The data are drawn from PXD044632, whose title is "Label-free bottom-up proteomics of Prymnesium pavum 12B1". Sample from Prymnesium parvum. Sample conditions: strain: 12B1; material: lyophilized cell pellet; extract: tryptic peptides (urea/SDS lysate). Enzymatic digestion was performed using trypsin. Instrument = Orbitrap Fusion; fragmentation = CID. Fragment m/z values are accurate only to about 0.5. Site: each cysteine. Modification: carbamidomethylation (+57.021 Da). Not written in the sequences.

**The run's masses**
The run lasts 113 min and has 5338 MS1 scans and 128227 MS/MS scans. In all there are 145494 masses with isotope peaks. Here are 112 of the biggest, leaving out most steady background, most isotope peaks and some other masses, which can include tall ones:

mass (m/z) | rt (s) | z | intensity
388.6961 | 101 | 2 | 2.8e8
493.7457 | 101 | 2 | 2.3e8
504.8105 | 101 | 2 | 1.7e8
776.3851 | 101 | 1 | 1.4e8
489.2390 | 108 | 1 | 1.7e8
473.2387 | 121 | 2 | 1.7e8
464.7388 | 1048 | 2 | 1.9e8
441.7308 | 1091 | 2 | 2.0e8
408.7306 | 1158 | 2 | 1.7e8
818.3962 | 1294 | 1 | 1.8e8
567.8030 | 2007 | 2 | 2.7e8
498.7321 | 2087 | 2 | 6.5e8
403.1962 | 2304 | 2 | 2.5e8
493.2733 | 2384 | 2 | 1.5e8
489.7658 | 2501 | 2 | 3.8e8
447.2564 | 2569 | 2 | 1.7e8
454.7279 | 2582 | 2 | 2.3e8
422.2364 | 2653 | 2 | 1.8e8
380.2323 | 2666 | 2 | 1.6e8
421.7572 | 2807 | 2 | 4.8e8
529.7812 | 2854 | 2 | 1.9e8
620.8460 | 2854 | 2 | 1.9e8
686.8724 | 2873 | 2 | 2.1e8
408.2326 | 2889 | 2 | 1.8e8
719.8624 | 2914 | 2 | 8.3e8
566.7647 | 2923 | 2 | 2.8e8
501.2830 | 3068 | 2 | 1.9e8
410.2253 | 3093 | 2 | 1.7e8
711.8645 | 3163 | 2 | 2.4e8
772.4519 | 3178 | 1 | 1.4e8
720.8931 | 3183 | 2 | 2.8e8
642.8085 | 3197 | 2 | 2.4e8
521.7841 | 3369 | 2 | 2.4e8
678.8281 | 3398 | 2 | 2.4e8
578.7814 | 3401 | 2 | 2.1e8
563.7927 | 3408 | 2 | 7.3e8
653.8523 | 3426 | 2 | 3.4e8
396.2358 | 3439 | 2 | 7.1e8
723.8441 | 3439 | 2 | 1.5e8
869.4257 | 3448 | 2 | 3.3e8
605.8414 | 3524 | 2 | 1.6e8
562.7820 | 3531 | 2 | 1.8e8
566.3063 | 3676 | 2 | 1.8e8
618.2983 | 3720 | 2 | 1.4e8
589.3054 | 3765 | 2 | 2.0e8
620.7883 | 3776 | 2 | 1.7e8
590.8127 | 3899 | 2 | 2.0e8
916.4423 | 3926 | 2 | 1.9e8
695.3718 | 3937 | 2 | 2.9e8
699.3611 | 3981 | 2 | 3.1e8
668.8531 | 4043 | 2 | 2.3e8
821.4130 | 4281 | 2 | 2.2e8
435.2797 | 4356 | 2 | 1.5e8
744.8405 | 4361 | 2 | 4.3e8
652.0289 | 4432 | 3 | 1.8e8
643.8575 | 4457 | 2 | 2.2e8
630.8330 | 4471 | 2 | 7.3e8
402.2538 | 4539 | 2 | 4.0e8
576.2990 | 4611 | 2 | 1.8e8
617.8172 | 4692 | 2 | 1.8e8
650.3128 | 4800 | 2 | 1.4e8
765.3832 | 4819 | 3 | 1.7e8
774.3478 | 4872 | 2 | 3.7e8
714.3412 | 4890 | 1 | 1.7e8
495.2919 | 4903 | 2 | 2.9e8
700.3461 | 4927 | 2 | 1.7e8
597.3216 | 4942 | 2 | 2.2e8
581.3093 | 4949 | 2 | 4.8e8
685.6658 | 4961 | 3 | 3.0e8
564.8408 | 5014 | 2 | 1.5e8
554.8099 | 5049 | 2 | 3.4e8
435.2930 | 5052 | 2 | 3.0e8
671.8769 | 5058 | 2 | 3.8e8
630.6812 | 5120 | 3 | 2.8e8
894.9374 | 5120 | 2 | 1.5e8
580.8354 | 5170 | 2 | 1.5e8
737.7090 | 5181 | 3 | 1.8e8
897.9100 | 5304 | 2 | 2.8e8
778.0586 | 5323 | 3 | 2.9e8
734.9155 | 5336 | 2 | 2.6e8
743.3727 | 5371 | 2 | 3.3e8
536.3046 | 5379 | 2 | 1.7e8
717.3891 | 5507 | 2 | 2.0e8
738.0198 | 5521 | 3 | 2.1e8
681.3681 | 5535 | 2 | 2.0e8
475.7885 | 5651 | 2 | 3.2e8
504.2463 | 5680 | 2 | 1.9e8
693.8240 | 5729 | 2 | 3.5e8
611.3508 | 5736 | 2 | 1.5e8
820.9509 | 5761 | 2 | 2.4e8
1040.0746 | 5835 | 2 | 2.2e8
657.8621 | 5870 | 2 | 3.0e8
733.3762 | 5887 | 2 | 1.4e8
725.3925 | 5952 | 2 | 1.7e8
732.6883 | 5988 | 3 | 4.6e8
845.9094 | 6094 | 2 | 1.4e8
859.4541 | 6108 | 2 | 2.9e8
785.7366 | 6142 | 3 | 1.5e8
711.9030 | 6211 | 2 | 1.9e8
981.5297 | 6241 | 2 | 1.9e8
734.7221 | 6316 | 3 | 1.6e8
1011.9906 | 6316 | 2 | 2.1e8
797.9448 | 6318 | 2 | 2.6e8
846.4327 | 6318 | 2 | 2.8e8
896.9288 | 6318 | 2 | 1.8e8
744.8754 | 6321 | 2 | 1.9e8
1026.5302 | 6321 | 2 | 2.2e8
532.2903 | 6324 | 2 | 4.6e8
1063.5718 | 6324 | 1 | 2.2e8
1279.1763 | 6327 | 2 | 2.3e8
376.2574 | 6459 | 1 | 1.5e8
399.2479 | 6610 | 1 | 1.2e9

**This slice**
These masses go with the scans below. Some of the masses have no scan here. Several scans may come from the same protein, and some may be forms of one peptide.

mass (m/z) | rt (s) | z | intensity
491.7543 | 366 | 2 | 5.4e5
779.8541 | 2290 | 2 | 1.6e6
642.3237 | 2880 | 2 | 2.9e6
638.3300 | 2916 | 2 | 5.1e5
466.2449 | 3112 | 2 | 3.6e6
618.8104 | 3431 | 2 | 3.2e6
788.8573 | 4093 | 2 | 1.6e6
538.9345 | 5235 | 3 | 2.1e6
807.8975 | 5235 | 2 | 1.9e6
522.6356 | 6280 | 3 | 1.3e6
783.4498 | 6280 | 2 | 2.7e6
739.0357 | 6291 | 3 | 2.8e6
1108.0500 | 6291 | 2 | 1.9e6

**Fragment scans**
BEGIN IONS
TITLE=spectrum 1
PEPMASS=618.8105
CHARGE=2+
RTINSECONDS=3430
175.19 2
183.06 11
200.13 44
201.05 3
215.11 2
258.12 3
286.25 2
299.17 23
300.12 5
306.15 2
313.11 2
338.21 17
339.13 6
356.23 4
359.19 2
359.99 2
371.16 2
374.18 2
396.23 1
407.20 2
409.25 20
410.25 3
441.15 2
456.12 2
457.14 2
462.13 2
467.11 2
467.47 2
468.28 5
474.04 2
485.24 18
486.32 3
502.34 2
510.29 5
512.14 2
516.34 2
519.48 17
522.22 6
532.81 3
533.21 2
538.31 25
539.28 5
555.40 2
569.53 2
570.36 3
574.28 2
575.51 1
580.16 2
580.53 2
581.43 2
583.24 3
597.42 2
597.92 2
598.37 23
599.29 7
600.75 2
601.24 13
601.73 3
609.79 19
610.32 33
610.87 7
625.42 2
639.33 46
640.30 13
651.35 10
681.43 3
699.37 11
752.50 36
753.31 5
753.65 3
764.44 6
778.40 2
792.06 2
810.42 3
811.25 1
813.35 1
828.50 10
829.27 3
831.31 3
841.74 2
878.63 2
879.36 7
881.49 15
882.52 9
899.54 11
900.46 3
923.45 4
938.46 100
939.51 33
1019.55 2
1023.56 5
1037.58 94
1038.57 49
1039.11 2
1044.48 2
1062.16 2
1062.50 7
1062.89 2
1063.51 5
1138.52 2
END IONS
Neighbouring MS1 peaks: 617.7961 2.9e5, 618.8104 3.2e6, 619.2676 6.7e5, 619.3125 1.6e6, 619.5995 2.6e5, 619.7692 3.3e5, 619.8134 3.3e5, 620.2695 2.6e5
Peak labels: y1 at 175.19 | y3 at 409.25 | y4 at 538.31 | y5 at 639.33 | y6 at 752.50 | y7 at 881.49 | y8 at 938.46 | y9 at 1037.58 | y9 2+ at 519.48 | b2 at 200.13 | b3 at 299.17 | b4 at 356.23 | b5 at 485.24 | b6 at 598.37 | b7 at 699.37 | b8 at 828.50 | b9 at 899.54 | b10 at 1062.50 | y9-H2O at 1019.55 | b2-NH3 at 183.06 | b5-NH3 at 468.28 | b7-H2O at 681.43 | b8-H2O at 810.42 | a6 at 570.36 | y2 or b4-H2O at 338.21 | parent-H2O 2+ at 609.79 | y3 isotope at 410.25 | b5 isotope at 486.32 | y4 isotope at 539.28 | b6 isotope at 599.29 | y5 isotope at 640.30 | y6 isotope at 753.31 | b8-H2O isotope at 811.25 | y7 isotope at 882.52 | b9 isotope at 900.46 | y8 isotope at 939.51 | y9 isotope at 1038.57
Possible sequences: {"AQVGELTEAYR": "99%"}
Protein: Uncharacterized protein (AB1Y20_018625, A0AB34JNS2)

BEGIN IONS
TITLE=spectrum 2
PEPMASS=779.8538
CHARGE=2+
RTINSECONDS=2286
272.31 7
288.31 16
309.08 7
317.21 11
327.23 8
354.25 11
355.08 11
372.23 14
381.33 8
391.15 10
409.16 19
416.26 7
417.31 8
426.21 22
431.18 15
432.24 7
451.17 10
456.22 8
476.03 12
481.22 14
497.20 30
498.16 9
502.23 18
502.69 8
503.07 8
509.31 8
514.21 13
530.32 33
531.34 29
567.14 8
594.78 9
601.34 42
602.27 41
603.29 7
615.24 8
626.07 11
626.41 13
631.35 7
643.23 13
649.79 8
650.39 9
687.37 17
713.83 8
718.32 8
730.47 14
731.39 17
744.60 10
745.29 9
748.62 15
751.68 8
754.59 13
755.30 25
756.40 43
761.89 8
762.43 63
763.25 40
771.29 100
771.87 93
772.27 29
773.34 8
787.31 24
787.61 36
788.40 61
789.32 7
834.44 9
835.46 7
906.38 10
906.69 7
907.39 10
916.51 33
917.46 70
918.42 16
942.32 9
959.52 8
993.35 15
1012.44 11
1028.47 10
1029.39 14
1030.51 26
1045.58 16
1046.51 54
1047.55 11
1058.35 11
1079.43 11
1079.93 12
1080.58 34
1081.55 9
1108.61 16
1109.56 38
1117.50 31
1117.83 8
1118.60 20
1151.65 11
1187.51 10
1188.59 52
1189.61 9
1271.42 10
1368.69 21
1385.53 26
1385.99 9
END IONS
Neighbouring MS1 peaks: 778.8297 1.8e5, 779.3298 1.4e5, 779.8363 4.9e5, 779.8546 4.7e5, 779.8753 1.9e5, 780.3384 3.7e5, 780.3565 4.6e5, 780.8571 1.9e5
Peak labels: y2 at 288.31 | y3 at 416.26 | y4 at 530.32 | y5 at 601.34 | y6 at 730.47 | y7 at 787.61 | y8 at 916.51 | y9 at 1045.58 | y11 at 1187.51 | y13 2+ at 687.37 | y14 2+ at 744.60 | b4 at 372.23 | b6 at 514.21 | b7 at 643.23 | b11 at 1029.39 | b13 at 1271.42 | y9-NH3 at 1028.47 | y12-H2O 2+ at 649.79 | b4-H2O at 354.25 | b4-NH3 at 355.08 | b5-NH3 at 426.21 | b6-NH3 at 497.20 | b8-NH3 at 755.30 | b11-NH3 at 1012.44 | a7 at 615.24 | parent-H2O 2+ at 771.29 | b6-NH3 isotope at 498.16
Possible sequences: {"ANGEAAEEGEANQLR": "99%"}
Protein: Uncharacterized protein (AB1Y20_018625, A0AB34JNS2)

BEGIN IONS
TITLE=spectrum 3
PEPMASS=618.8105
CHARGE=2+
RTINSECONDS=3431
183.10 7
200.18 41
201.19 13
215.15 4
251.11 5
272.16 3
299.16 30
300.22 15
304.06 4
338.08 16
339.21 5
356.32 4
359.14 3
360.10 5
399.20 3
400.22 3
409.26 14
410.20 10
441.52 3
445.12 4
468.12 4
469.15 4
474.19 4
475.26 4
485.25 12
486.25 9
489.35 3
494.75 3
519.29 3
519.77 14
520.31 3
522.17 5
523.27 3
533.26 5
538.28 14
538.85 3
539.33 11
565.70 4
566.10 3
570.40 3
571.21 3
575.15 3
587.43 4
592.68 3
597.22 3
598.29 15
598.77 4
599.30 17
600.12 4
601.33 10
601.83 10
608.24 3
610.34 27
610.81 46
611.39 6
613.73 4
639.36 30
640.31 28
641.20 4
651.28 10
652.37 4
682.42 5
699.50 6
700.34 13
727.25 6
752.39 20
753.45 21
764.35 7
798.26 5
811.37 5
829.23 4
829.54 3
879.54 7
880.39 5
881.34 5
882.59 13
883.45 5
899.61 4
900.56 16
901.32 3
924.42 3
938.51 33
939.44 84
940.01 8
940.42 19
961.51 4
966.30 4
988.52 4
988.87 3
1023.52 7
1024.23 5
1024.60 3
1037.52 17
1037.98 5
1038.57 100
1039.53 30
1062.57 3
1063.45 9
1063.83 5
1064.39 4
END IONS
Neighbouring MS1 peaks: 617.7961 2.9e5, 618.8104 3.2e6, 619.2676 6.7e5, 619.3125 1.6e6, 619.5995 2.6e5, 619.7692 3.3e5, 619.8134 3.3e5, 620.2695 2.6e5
The same precursor as scan 1 and at about the same time. Recurring here: scan 1's b7, b10, y3, y4, y5, y6, y8 and y9.
Peak labels: y3 at 409.26 | y4 at 538.28 | y5 at 639.36 | y6 at 752.39 | y8 at 938.51 | y9 at 1037.52 | b2 at 200.18 | b3 at 299.16 | b4 at 356.32 | b5 at 485.25 | b6 at 598.29 | b7 at 699.50 | b10 at 1062.57 | y4-H2O at 520.31 | b2-NH3 at 183.10 | b7-NH3 at 682.42 | b8-NH3 at 811.37 | y2 or b4-H2O at 338.08
Possible sequences: {"AQVGELTEAYR": "99%"}
Protein: Uncharacterized protein (AB1Y20_018625, A0AB34JNS2)

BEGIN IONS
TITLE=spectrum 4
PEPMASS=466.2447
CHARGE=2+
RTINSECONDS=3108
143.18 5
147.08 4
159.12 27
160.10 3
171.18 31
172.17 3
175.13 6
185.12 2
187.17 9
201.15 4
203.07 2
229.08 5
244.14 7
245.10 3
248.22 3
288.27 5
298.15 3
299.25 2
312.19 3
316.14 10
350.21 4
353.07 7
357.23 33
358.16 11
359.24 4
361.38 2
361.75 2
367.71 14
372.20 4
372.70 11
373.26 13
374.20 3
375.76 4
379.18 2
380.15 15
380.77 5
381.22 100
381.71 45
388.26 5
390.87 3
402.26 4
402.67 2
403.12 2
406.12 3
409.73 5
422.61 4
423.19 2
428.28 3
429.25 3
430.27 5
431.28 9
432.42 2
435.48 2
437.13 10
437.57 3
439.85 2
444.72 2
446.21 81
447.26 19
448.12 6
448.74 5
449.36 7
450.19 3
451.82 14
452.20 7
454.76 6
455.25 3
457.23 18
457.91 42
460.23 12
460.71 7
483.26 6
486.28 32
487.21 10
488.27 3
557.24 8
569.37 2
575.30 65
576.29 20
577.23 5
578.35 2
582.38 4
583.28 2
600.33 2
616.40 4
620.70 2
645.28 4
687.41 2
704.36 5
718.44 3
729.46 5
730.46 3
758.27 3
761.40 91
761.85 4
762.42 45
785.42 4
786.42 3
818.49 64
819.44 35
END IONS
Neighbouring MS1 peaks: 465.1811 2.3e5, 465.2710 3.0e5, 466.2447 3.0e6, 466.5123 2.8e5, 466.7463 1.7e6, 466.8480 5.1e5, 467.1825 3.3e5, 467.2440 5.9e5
Peak labels: y1 at 147.08 | y2 at 248.22 | y4 at 446.21 | y5 at 575.30 | y6 at 761.40 | y6 2+ at 381.22 | y7 at 818.49 | b2 at 171.18 | b3 at 357.23 | b4 at 486.28 | b7 at 785.42 | y4-H2O at 428.28 | y4-NH3 at 429.25 | a2 at 143.18 | parent-H2O 2+ at 457.23 | imm W at 159.12 | b3 isotope at 358.16 | y4 isotope at 447.26 | b4 isotope at 487.21 | y5 isotope at 576.29 | b7 isotope at 786.42 | y7 isotope at 819.44
Possible sequences: {"LGWEPTTK": "99%"}
Protein: GDP-mannose 4,6-dehydratase (AB1Y20_007264, A0AB34IUS4)

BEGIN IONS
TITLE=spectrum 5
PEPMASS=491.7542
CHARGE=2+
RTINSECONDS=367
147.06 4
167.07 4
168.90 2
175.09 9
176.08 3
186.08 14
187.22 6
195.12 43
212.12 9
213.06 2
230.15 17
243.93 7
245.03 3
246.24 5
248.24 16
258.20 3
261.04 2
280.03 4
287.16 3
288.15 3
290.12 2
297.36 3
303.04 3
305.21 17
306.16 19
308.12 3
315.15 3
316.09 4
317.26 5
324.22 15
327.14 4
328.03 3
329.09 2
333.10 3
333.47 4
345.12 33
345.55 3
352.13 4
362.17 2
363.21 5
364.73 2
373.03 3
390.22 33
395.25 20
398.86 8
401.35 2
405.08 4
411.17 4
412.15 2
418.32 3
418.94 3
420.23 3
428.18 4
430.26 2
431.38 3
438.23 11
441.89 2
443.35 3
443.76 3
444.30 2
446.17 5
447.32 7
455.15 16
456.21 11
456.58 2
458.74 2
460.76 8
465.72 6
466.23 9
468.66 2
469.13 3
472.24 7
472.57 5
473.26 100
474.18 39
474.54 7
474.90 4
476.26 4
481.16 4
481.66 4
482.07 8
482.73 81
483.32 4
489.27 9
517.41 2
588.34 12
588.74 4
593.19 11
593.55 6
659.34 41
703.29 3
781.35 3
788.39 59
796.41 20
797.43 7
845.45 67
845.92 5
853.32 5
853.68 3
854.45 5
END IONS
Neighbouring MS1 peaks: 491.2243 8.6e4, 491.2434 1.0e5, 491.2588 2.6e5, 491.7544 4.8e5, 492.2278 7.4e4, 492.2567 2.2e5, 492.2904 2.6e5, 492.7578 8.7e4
Peak labels: y1 at 175.09 | y3 at 333.10 | y4 at 390.22 | y5 at 489.27 | y6 at 588.34 | y7 at 659.34 | y8 at 788.39 | y9 at 845.45 | b2 at 195.12 | b3 at 324.22 | b4 at 395.25 | b6 at 593.19 | y2-H2O at 258.20 | y3-H2O at 315.15 | y5-NH3 at 472.24 | b3-H2O at 306.16 | b5-H2O at 476.26 | a2 at 167.07 | a5 at 466.23 | parent-H2O 2+ at 482.73
Possible sequences: {"HGEAVVGGTR": "99%"}
Protein: Uncharacterized protein (AB1Y20_018625, A0AB34JNS2)

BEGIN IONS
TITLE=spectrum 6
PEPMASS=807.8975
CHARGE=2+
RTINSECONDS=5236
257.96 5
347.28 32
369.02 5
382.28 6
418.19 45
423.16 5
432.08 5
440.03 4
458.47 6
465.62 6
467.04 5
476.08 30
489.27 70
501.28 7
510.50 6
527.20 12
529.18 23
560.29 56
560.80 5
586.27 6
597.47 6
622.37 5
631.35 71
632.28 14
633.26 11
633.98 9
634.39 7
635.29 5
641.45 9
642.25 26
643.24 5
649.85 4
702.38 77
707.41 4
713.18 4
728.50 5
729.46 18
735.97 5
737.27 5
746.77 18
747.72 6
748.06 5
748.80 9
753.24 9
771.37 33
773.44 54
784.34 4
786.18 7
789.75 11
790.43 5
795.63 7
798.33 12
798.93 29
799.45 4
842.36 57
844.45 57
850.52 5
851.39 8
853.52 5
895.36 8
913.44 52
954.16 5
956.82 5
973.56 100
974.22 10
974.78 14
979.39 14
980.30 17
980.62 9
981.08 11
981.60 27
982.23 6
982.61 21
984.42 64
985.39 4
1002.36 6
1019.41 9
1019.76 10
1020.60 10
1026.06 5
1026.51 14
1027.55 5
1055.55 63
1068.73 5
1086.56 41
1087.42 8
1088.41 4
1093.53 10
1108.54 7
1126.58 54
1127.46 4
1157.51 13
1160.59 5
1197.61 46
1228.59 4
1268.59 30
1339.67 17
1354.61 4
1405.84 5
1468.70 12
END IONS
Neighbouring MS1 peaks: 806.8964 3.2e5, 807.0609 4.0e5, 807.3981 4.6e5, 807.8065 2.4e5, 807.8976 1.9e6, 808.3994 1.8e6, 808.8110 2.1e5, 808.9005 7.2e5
Peak labels: y3 at 347.28 | y4 at 418.19 | y5 at 489.27 | y6 at 560.29 | y7 at 631.35 | y8 at 702.38 | y9 at 773.44 | y10 at 844.45 | y11 at 973.56 | y12 at 1086.56 | y13 at 1157.51 | y14 at 1228.59 | b6 at 529.18 | b7 at 642.25 | b8 at 771.37 | b9 at 842.36 | b10 at 913.44 | b11 at 984.42 | b12 at 1055.55 | b13 at 1126.58 | b14 at 1197.61 | b15 at 1268.59 | b16 at 1339.67 | b17 at 1468.70 | b8-H2O at 753.24 | b10-H2O at 895.36 | b13-H2O at 1108.54 | a6 at 501.28 | parent-H2O 2+ at 798.93 | y7 isotope at 632.28 | b7 isotope at 643.24 | b11 isotope at 985.39 | y12 isotope at 1087.42 | b13 isotope at 1127.46
Possible sequences: {"AADEAALEAAAAAAAAEK": "99%"}
Protein: Uncharacterized protein (AB1Y20_018625, A0AB34JNS2)

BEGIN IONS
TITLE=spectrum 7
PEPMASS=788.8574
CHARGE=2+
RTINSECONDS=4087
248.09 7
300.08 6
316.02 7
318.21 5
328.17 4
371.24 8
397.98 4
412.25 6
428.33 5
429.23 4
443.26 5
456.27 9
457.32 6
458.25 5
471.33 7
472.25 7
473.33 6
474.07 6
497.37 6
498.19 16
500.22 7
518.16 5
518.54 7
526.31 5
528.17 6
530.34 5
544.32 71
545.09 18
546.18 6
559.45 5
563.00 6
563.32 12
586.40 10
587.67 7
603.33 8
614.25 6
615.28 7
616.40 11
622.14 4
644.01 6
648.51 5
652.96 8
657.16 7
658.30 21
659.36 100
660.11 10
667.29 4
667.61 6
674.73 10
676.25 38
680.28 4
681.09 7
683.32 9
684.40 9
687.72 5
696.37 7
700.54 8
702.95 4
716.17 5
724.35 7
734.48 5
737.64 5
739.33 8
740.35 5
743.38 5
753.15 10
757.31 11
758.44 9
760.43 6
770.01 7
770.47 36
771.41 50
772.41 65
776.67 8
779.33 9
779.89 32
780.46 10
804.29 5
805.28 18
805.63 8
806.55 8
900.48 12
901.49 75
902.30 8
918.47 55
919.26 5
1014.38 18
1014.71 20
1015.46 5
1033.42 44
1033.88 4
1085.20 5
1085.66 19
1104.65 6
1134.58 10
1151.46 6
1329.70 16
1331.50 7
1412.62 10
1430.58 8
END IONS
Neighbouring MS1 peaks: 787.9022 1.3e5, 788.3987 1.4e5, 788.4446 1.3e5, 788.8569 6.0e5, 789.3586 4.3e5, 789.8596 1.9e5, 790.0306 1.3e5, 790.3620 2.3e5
Peak labels: y5 at 544.32 | y6 at 659.36 | y7 at 772.41 | y8 at 901.49 | y9 at 1014.71 | y10 at 1085.66 | y12 at 1329.70 | b2 at 248.09 | b5 at 563.32 | b6 at 676.25 | b7 at 805.28 | b8 at 918.47 | b9 at 1033.42 | b12 at 1331.50 | b13 at 1430.58 | y5-H2O at 526.31 | b4-H2O at 474.07 | b6-H2O at 658.30 | b8-H2O at 900.48 | b13-H2O at 1412.62 | parent-H2O 2+ at 779.89 | y8 isotope at 902.30
Possible sequences: {"SCDEALELDPNSVK": "99%"}
Protein: Uncharacterized protein (AB1Y20_018625, A0AB34JNS2)

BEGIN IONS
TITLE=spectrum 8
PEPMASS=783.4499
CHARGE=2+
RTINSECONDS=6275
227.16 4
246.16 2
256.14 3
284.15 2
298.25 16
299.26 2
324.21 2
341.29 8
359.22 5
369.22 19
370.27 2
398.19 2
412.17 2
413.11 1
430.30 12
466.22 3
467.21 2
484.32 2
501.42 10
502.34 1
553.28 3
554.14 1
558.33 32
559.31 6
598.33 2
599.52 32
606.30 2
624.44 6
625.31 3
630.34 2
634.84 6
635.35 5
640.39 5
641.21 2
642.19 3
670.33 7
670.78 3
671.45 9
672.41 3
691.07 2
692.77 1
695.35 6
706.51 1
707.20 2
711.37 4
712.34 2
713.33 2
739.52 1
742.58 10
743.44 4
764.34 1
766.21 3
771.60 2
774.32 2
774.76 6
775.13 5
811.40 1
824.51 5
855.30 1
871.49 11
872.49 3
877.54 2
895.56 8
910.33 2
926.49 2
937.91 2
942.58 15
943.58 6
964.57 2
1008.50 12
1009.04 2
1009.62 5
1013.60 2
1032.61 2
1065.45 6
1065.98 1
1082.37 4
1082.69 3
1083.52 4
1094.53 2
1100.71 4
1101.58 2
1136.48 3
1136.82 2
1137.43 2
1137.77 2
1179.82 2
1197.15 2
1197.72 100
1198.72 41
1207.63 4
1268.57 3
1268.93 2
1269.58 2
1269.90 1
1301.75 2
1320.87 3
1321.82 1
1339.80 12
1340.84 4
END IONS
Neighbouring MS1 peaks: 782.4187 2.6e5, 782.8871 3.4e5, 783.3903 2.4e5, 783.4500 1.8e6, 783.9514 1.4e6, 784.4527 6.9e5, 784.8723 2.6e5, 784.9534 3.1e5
Peak labels: y3 at 359.22 | y4 at 430.30 | y5 at 501.42 | y6 at 558.33 | y7 at 671.45 | y8 at 742.58 | y9 at 871.49 | y10 at 942.58 | y11 at 1013.60 | y12 at 1100.71 | y13 at 1197.72 | y13 2+ at 599.52 | y14 2+ at 634.84 | y15 at 1339.80 | b2 at 227.16 | b3 at 298.25 | b4 at 369.22 | b5 at 466.22 | b6 at 553.28 | b7 at 624.44 | b8 at 695.35 | b9 at 824.51 | b10 at 895.56 | b11 at 1008.50 | b14 at 1207.63 | b15 at 1320.87 | y12-H2O at 1082.69 | b10-H2O at 877.54 | b4 isotope at 370.27 | y5 isotope at 502.34 | y6 isotope at 559.31 | b7 isotope at 625.31 | y7 isotope at 672.41 | y8 isotope at 743.44 | y9 isotope at 872.49 | y10 isotope at 943.58 | y12 isotope at 1101.58 | y13 isotope at 1198.72 | y15 isotope at 1340.84
Possible sequences: {"LIAAPSAAEALGAALAR": "99%"}
Protein: Uncharacterized protein (AB1Y20_018625, A0AB34JNS2)

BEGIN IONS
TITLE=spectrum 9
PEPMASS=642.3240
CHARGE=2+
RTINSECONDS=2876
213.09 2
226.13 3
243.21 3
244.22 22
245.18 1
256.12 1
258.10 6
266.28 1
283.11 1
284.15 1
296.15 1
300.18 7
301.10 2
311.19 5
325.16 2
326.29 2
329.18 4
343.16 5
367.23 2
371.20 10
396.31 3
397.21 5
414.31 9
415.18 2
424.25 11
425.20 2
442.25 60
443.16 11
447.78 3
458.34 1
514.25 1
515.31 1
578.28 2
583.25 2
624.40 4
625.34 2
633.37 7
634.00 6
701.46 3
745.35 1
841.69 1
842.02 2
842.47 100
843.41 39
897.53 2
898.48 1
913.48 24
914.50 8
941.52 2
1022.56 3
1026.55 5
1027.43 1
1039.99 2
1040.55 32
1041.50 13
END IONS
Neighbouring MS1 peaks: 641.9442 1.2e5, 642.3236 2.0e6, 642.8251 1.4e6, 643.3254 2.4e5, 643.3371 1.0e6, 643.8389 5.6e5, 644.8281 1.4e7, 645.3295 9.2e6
Peak labels: y2 at 244.22 | y4 at 414.31 | y5 at 515.31 | y8 at 842.47 | y9 at 913.48 | y10 at 1026.55 | b3 at 258.10 | b4 at 371.20 | b5 at 442.25 | b11 at 1040.55 | y2-H2O at 226.13 | y3-NH3 at 326.29 | y4-H2O at 396.31 | y4-NH3 at 397.21 | b5-H2O at 424.25 | b11-H2O at 1022.56 | parent-H2O 2+ at 633.37 | y4 isotope at 415.18 | b5 isotope at 443.16 | y8 isotope at 843.41 | y9 isotope at 914.50 | y10 isotope at 1027.43 | b11 isotope at 1041.50
Possible sequences: {"AGELAPDDTAVPK": "99%"}
Protein: Uncharacterized protein (AB1Y20_018625, A0AB34JNS2)

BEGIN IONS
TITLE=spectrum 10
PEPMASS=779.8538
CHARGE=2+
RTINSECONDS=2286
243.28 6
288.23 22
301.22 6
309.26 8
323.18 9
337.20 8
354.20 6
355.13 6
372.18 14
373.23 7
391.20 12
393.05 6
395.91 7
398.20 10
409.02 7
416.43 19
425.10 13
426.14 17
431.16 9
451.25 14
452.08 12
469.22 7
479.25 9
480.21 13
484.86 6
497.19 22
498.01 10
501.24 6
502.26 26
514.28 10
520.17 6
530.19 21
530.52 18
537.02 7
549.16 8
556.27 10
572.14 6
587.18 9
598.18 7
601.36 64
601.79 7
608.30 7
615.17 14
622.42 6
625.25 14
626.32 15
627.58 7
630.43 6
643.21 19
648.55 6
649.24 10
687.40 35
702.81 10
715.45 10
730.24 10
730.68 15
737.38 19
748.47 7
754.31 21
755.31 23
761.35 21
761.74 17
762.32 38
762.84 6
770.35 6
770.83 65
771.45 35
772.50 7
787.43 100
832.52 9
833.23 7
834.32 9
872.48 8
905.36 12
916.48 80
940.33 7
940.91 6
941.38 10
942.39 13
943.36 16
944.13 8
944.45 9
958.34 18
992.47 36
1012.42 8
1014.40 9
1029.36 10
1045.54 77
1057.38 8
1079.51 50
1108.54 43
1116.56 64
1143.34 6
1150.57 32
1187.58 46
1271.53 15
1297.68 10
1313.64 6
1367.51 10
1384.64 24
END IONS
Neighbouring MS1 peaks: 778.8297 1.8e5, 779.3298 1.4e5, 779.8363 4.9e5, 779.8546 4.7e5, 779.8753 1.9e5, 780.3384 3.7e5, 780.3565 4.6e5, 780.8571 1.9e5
Same precursor as scan 2 and at about the same time. Recurring here: that scan's y3, y4, y5, y7, y8, y9, y11 and y13 2+.
Peak labels: y2 at 288.23 | y3 at 416.43 | y4 at 530.19 | y5 at 601.36 | y7 at 787.43 | y8 at 916.48 | y9 at 1045.54 | y10 at 1116.56 | y11 at 1187.58 | y13 2+ at 687.40 | b4 at 372.18 | b6 at 514.28 | b7 at 643.21 | b10 at 958.34 | b11 at 1029.36 | b12 at 1143.34 | b13 at 1271.53 | b14 at 1384.64 | y3-H2O at 398.20 | y7-NH3 at 770.35 | b4-H2O at 354.20 | b4-NH3 at 355.13 | b5-NH3 at 426.14 | b6-NH3 at 497.19 | b7-H2O at 625.25 | b7-NH3 at 626.32 | b8-H2O at 754.31 | b8-NH3 at 755.31 | b10-H2O at 940.33 | b10-NH3 at 941.38 | b11-NH3 at 1012.42 | b14-NH3 at 1367.51 | parent-H2O 2+ at 770.83
Possible sequences: {"ANGEAAEEGEANQLR": "99%"}
Protein: Uncharacterized protein (AB1Y20_018625, A0AB34JNS2)

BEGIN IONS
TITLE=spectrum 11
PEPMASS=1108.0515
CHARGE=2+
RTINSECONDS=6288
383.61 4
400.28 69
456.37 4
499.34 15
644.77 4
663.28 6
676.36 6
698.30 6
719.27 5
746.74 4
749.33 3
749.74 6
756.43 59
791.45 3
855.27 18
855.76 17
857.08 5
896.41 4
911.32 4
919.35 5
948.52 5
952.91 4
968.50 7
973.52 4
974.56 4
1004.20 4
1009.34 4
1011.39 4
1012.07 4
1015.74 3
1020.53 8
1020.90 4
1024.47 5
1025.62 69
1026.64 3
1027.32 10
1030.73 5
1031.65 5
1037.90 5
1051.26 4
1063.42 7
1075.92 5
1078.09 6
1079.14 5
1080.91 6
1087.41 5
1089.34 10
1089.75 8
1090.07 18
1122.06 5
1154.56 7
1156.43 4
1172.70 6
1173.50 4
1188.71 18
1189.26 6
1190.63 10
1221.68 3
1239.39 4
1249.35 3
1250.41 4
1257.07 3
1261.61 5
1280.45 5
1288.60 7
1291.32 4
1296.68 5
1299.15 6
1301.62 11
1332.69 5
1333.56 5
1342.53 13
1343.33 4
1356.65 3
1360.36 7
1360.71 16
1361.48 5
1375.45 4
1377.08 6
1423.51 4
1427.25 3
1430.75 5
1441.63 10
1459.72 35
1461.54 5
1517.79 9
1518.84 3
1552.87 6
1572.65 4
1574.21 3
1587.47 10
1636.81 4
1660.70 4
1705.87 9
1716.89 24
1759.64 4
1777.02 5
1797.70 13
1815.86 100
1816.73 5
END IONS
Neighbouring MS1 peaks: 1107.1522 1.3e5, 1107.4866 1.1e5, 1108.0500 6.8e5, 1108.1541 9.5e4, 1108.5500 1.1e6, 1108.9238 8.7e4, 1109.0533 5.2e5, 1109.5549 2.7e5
Peak labels: y3 at 400.28 | y4 at 499.34 | y6 at 756.43 | y7 at 855.27 | y8 at 968.50 | y9 at 1025.62 | y10 at 1188.71 | y11 at 1301.62 | y12 at 1430.75 | y13 at 1517.79 | y15 at 1705.87 | y16 at 1777.02 | b6 at 698.30 | b9 at 1027.32 | b10 at 1190.63 | b12 at 1360.71 | b13 at 1459.72 | b15 at 1716.89 | b16 at 1815.86 | b8-H2O at 896.41 | b12-H2O at 1342.53 | b13-H2O at 1441.63 | b16-H2O at 1797.70 | a12 at 1332.69 | y9 isotope at 1026.64 | b12-H2O isotope at 1343.33 | y13 isotope at 1518.84 | b16 isotope at 1816.73
Possible sequences: {"FYQASTSELYGLVQEVPQR": "99%"}
Protein: GDP-mannose 4,6-dehydratase (AB1Y20_007264, A0AB34IUS4)

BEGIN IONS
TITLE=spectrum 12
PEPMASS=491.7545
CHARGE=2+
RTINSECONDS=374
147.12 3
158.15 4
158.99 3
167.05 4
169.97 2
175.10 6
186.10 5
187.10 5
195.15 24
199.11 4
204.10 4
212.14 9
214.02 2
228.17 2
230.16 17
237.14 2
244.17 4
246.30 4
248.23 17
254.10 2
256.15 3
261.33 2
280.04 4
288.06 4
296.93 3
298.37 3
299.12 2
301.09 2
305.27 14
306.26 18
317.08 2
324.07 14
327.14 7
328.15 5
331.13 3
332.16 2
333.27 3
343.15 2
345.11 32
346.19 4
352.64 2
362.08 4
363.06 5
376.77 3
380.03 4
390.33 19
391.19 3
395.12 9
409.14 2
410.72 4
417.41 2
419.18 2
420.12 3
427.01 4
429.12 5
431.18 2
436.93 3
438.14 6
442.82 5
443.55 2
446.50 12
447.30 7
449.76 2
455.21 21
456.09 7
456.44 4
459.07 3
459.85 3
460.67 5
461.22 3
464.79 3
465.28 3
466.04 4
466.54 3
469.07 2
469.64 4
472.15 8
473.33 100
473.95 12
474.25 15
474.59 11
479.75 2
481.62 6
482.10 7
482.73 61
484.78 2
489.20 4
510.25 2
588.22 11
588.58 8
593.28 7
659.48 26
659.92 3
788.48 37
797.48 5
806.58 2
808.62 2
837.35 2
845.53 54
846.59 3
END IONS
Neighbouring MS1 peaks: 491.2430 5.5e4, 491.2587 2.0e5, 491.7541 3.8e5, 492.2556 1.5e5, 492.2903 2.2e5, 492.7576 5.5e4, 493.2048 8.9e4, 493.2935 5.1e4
Same precursor as scan 5 and at about the same time. Shared peaks include scan 5's b6, y1, y3, y4, y6, y7, y8 and y9.
Peak labels: y1 at 175.10 | y3 at 333.27 | y4 at 390.33 | y6 at 588.22 | y7 at 659.48 | y8 at 788.48 | y9 at 845.53 | b2 at 195.15 | b3 at 324.07 | b4 at 395.12 | b6 at 593.28 | b3-H2O at 306.26 | parent-H2O 2+ at 482.73 | y4 isotope at 391.19 | y9 isotope at 846.59
Possible sequences: {"HGEAVVGGTR": "99%"}
Protein: Uncharacterized protein (AB1Y20_018625, A0AB34JNS2)

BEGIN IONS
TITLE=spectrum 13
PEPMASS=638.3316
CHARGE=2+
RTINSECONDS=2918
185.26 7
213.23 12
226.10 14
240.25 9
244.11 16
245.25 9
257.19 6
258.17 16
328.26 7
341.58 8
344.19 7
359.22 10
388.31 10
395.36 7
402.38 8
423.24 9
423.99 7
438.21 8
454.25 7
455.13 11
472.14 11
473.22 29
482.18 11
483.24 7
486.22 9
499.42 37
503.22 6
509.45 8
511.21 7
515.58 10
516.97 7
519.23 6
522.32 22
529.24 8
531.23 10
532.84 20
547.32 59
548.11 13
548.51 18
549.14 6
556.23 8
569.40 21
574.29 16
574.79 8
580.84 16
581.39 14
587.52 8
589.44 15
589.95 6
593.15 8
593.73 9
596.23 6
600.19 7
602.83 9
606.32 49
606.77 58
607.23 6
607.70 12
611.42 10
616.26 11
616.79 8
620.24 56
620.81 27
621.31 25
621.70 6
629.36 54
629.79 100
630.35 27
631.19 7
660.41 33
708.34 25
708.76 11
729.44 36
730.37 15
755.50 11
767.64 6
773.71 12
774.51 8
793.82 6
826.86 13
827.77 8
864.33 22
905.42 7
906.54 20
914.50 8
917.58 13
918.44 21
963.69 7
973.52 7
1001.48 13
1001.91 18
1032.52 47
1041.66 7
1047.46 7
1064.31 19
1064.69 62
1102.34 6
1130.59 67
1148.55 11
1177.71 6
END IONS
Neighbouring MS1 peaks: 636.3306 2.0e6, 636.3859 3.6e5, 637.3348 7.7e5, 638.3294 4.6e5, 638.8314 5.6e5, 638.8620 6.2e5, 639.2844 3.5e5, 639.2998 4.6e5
Peak labels: y5 at 547.32 | y6 at 660.41 | y7 at 773.71 | y9 at 917.58 | y10 at 1032.52 | y10 2+ at 516.97 | y11 2+ at 580.84 | b2 at 244.11 | b3 at 359.22 | b5 at 503.22 | b6 at 616.26 | b7 at 729.44 | b9 at 973.52 | y5-H2O at 529.24 | b2-H2O at 226.10 | b5-NH3 at 486.22 | a4 at 388.31 | parent-H2O 2+ at 629.79 | b7 isotope at 730.37
Possible sequences: {"DKDGSLLPM[+15.9949]GVK": "99%"}
Protein: 10 kDa chaperonin (AB1Y20_008404, A0AB34IQD4)

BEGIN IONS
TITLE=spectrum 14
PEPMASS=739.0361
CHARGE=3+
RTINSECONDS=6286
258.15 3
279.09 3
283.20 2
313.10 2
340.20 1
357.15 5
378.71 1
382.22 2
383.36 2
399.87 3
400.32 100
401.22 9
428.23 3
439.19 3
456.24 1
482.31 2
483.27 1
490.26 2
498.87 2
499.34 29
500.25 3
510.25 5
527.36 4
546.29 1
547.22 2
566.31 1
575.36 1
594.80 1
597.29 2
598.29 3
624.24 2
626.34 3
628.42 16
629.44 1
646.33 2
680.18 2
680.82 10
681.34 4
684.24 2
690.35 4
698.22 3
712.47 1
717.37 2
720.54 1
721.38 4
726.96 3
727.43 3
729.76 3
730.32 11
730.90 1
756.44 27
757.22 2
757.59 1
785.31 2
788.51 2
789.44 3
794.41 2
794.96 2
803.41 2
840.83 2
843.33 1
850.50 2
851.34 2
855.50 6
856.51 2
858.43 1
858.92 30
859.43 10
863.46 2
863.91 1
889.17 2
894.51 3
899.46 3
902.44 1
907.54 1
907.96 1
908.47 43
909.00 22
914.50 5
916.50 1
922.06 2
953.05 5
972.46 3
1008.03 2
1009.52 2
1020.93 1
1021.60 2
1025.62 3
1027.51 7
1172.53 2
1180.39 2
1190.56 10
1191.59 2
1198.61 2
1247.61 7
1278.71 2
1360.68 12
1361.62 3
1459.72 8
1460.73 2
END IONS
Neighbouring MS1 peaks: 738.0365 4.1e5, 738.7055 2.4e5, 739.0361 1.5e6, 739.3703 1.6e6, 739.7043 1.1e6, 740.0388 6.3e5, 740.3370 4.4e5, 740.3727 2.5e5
Same neutral mass as scan 11, at another charge and at about the same time. Recurring here: scan 11's b10, b12, b13, y3, y4, y6, y7 and y9.
Peak labels: y3 at 400.32 | y4 at 499.34 | y5 at 628.42 | y6 at 756.44 | y7 at 855.50 | y7 2+ at 428.23 | y9 at 1025.62 | y17 2+ at 953.05 | b3 at 439.19 | b4 at 510.25 | b6 at 698.22 | b8 at 914.50 | b9 at 1027.51 | b10 at 1190.56 | b11 at 1247.61 | b12 at 1360.68 | b12 2+ at 680.82 | b13 at 1459.72 | b13 2+ at 730.32 | b15 2+ at 858.92 | b16 2+ at 908.47 | b10-H2O at 1172.53 | b13-H2O 2+ at 721.38 | b16-H2O 2+ at 899.46 | y3 isotope at 401.22 | y4 isotope at 500.25 | y5 isotope at 629.44 | y7 isotope at 856.51 | b10 isotope at 1191.59 | b12 isotope at 1361.62 | b13 isotope at 1460.73
Possible sequences: {"FYQASTSELYGLVQEVPQR": "99%"}
Protein: GDP-mannose 4,6-dehydratase (AB1Y20_007264, A0AB34IUS4)

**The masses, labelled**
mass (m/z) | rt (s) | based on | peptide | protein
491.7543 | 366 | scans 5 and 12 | HGEAVVGGTR | Uncharacterized protein (A0AB34JNS2)
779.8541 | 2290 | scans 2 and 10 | ANGEAAEEGEANQLR | Uncharacterized protein (A0AB34JNS2)
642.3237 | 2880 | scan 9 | AGELAPDDTAVPK | Uncharacterized protein (A0AB34JNS2)
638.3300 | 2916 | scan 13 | DKDGSLLPM[+15.9949]GVK | 10 kDa chaperonin (A0AB34IQD4)
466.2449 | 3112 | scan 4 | LGWEPTTK | GDP-mannose 4,6-dehydratase (A0AB34IUS4)
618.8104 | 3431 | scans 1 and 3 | AQVGELTEAYR | Uncharacterized protein (A0AB34JNS2)
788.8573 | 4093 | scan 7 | SCDEALELDPNSVK | Uncharacterized protein (A0AB34JNS2)
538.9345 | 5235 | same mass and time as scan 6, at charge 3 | AADEAALEAAAAAAAAEK | Uncharacterized protein (A0AB34JNS2)
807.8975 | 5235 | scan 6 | AADEAALEAAAAAAAAEK | Uncharacterized protein (A0AB34JNS2)
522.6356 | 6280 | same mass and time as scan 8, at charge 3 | LIAAPSAAEALGAALAR | Uncharacterized protein (A0AB34JNS2)
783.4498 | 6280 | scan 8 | LIAAPSAAEALGAALAR | Uncharacterized protein (A0AB34JNS2)
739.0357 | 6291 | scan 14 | FYQASTSELYGLVQEVPQR | GDP-mannose 4,6-dehydratase (A0AB34IUS4)
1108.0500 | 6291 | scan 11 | FYQASTSELYGLVQEVPQR | GDP-mannose 4,6-dehydratase (A0AB34IUS4)

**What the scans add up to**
- Scans 1, 2, 3, 5, 6, 7, 8, 9, 10 and 12: 7 peptides of Uncharacterized protein (AB1Y20_018625, A0AB34JNS2). These scans cover residues 164-180, 218-232, 264-273, 503-513, 521-538, 636-649 and 674-686 of its 734 residues.
- Scans 4, 11 and 14: 2 peptides of GDP-mannose 4,6-dehydratase (AB1Y20_007264, A0AB34IUS4). These scans cover residues 145-163 and 341-348 of its 371 residues.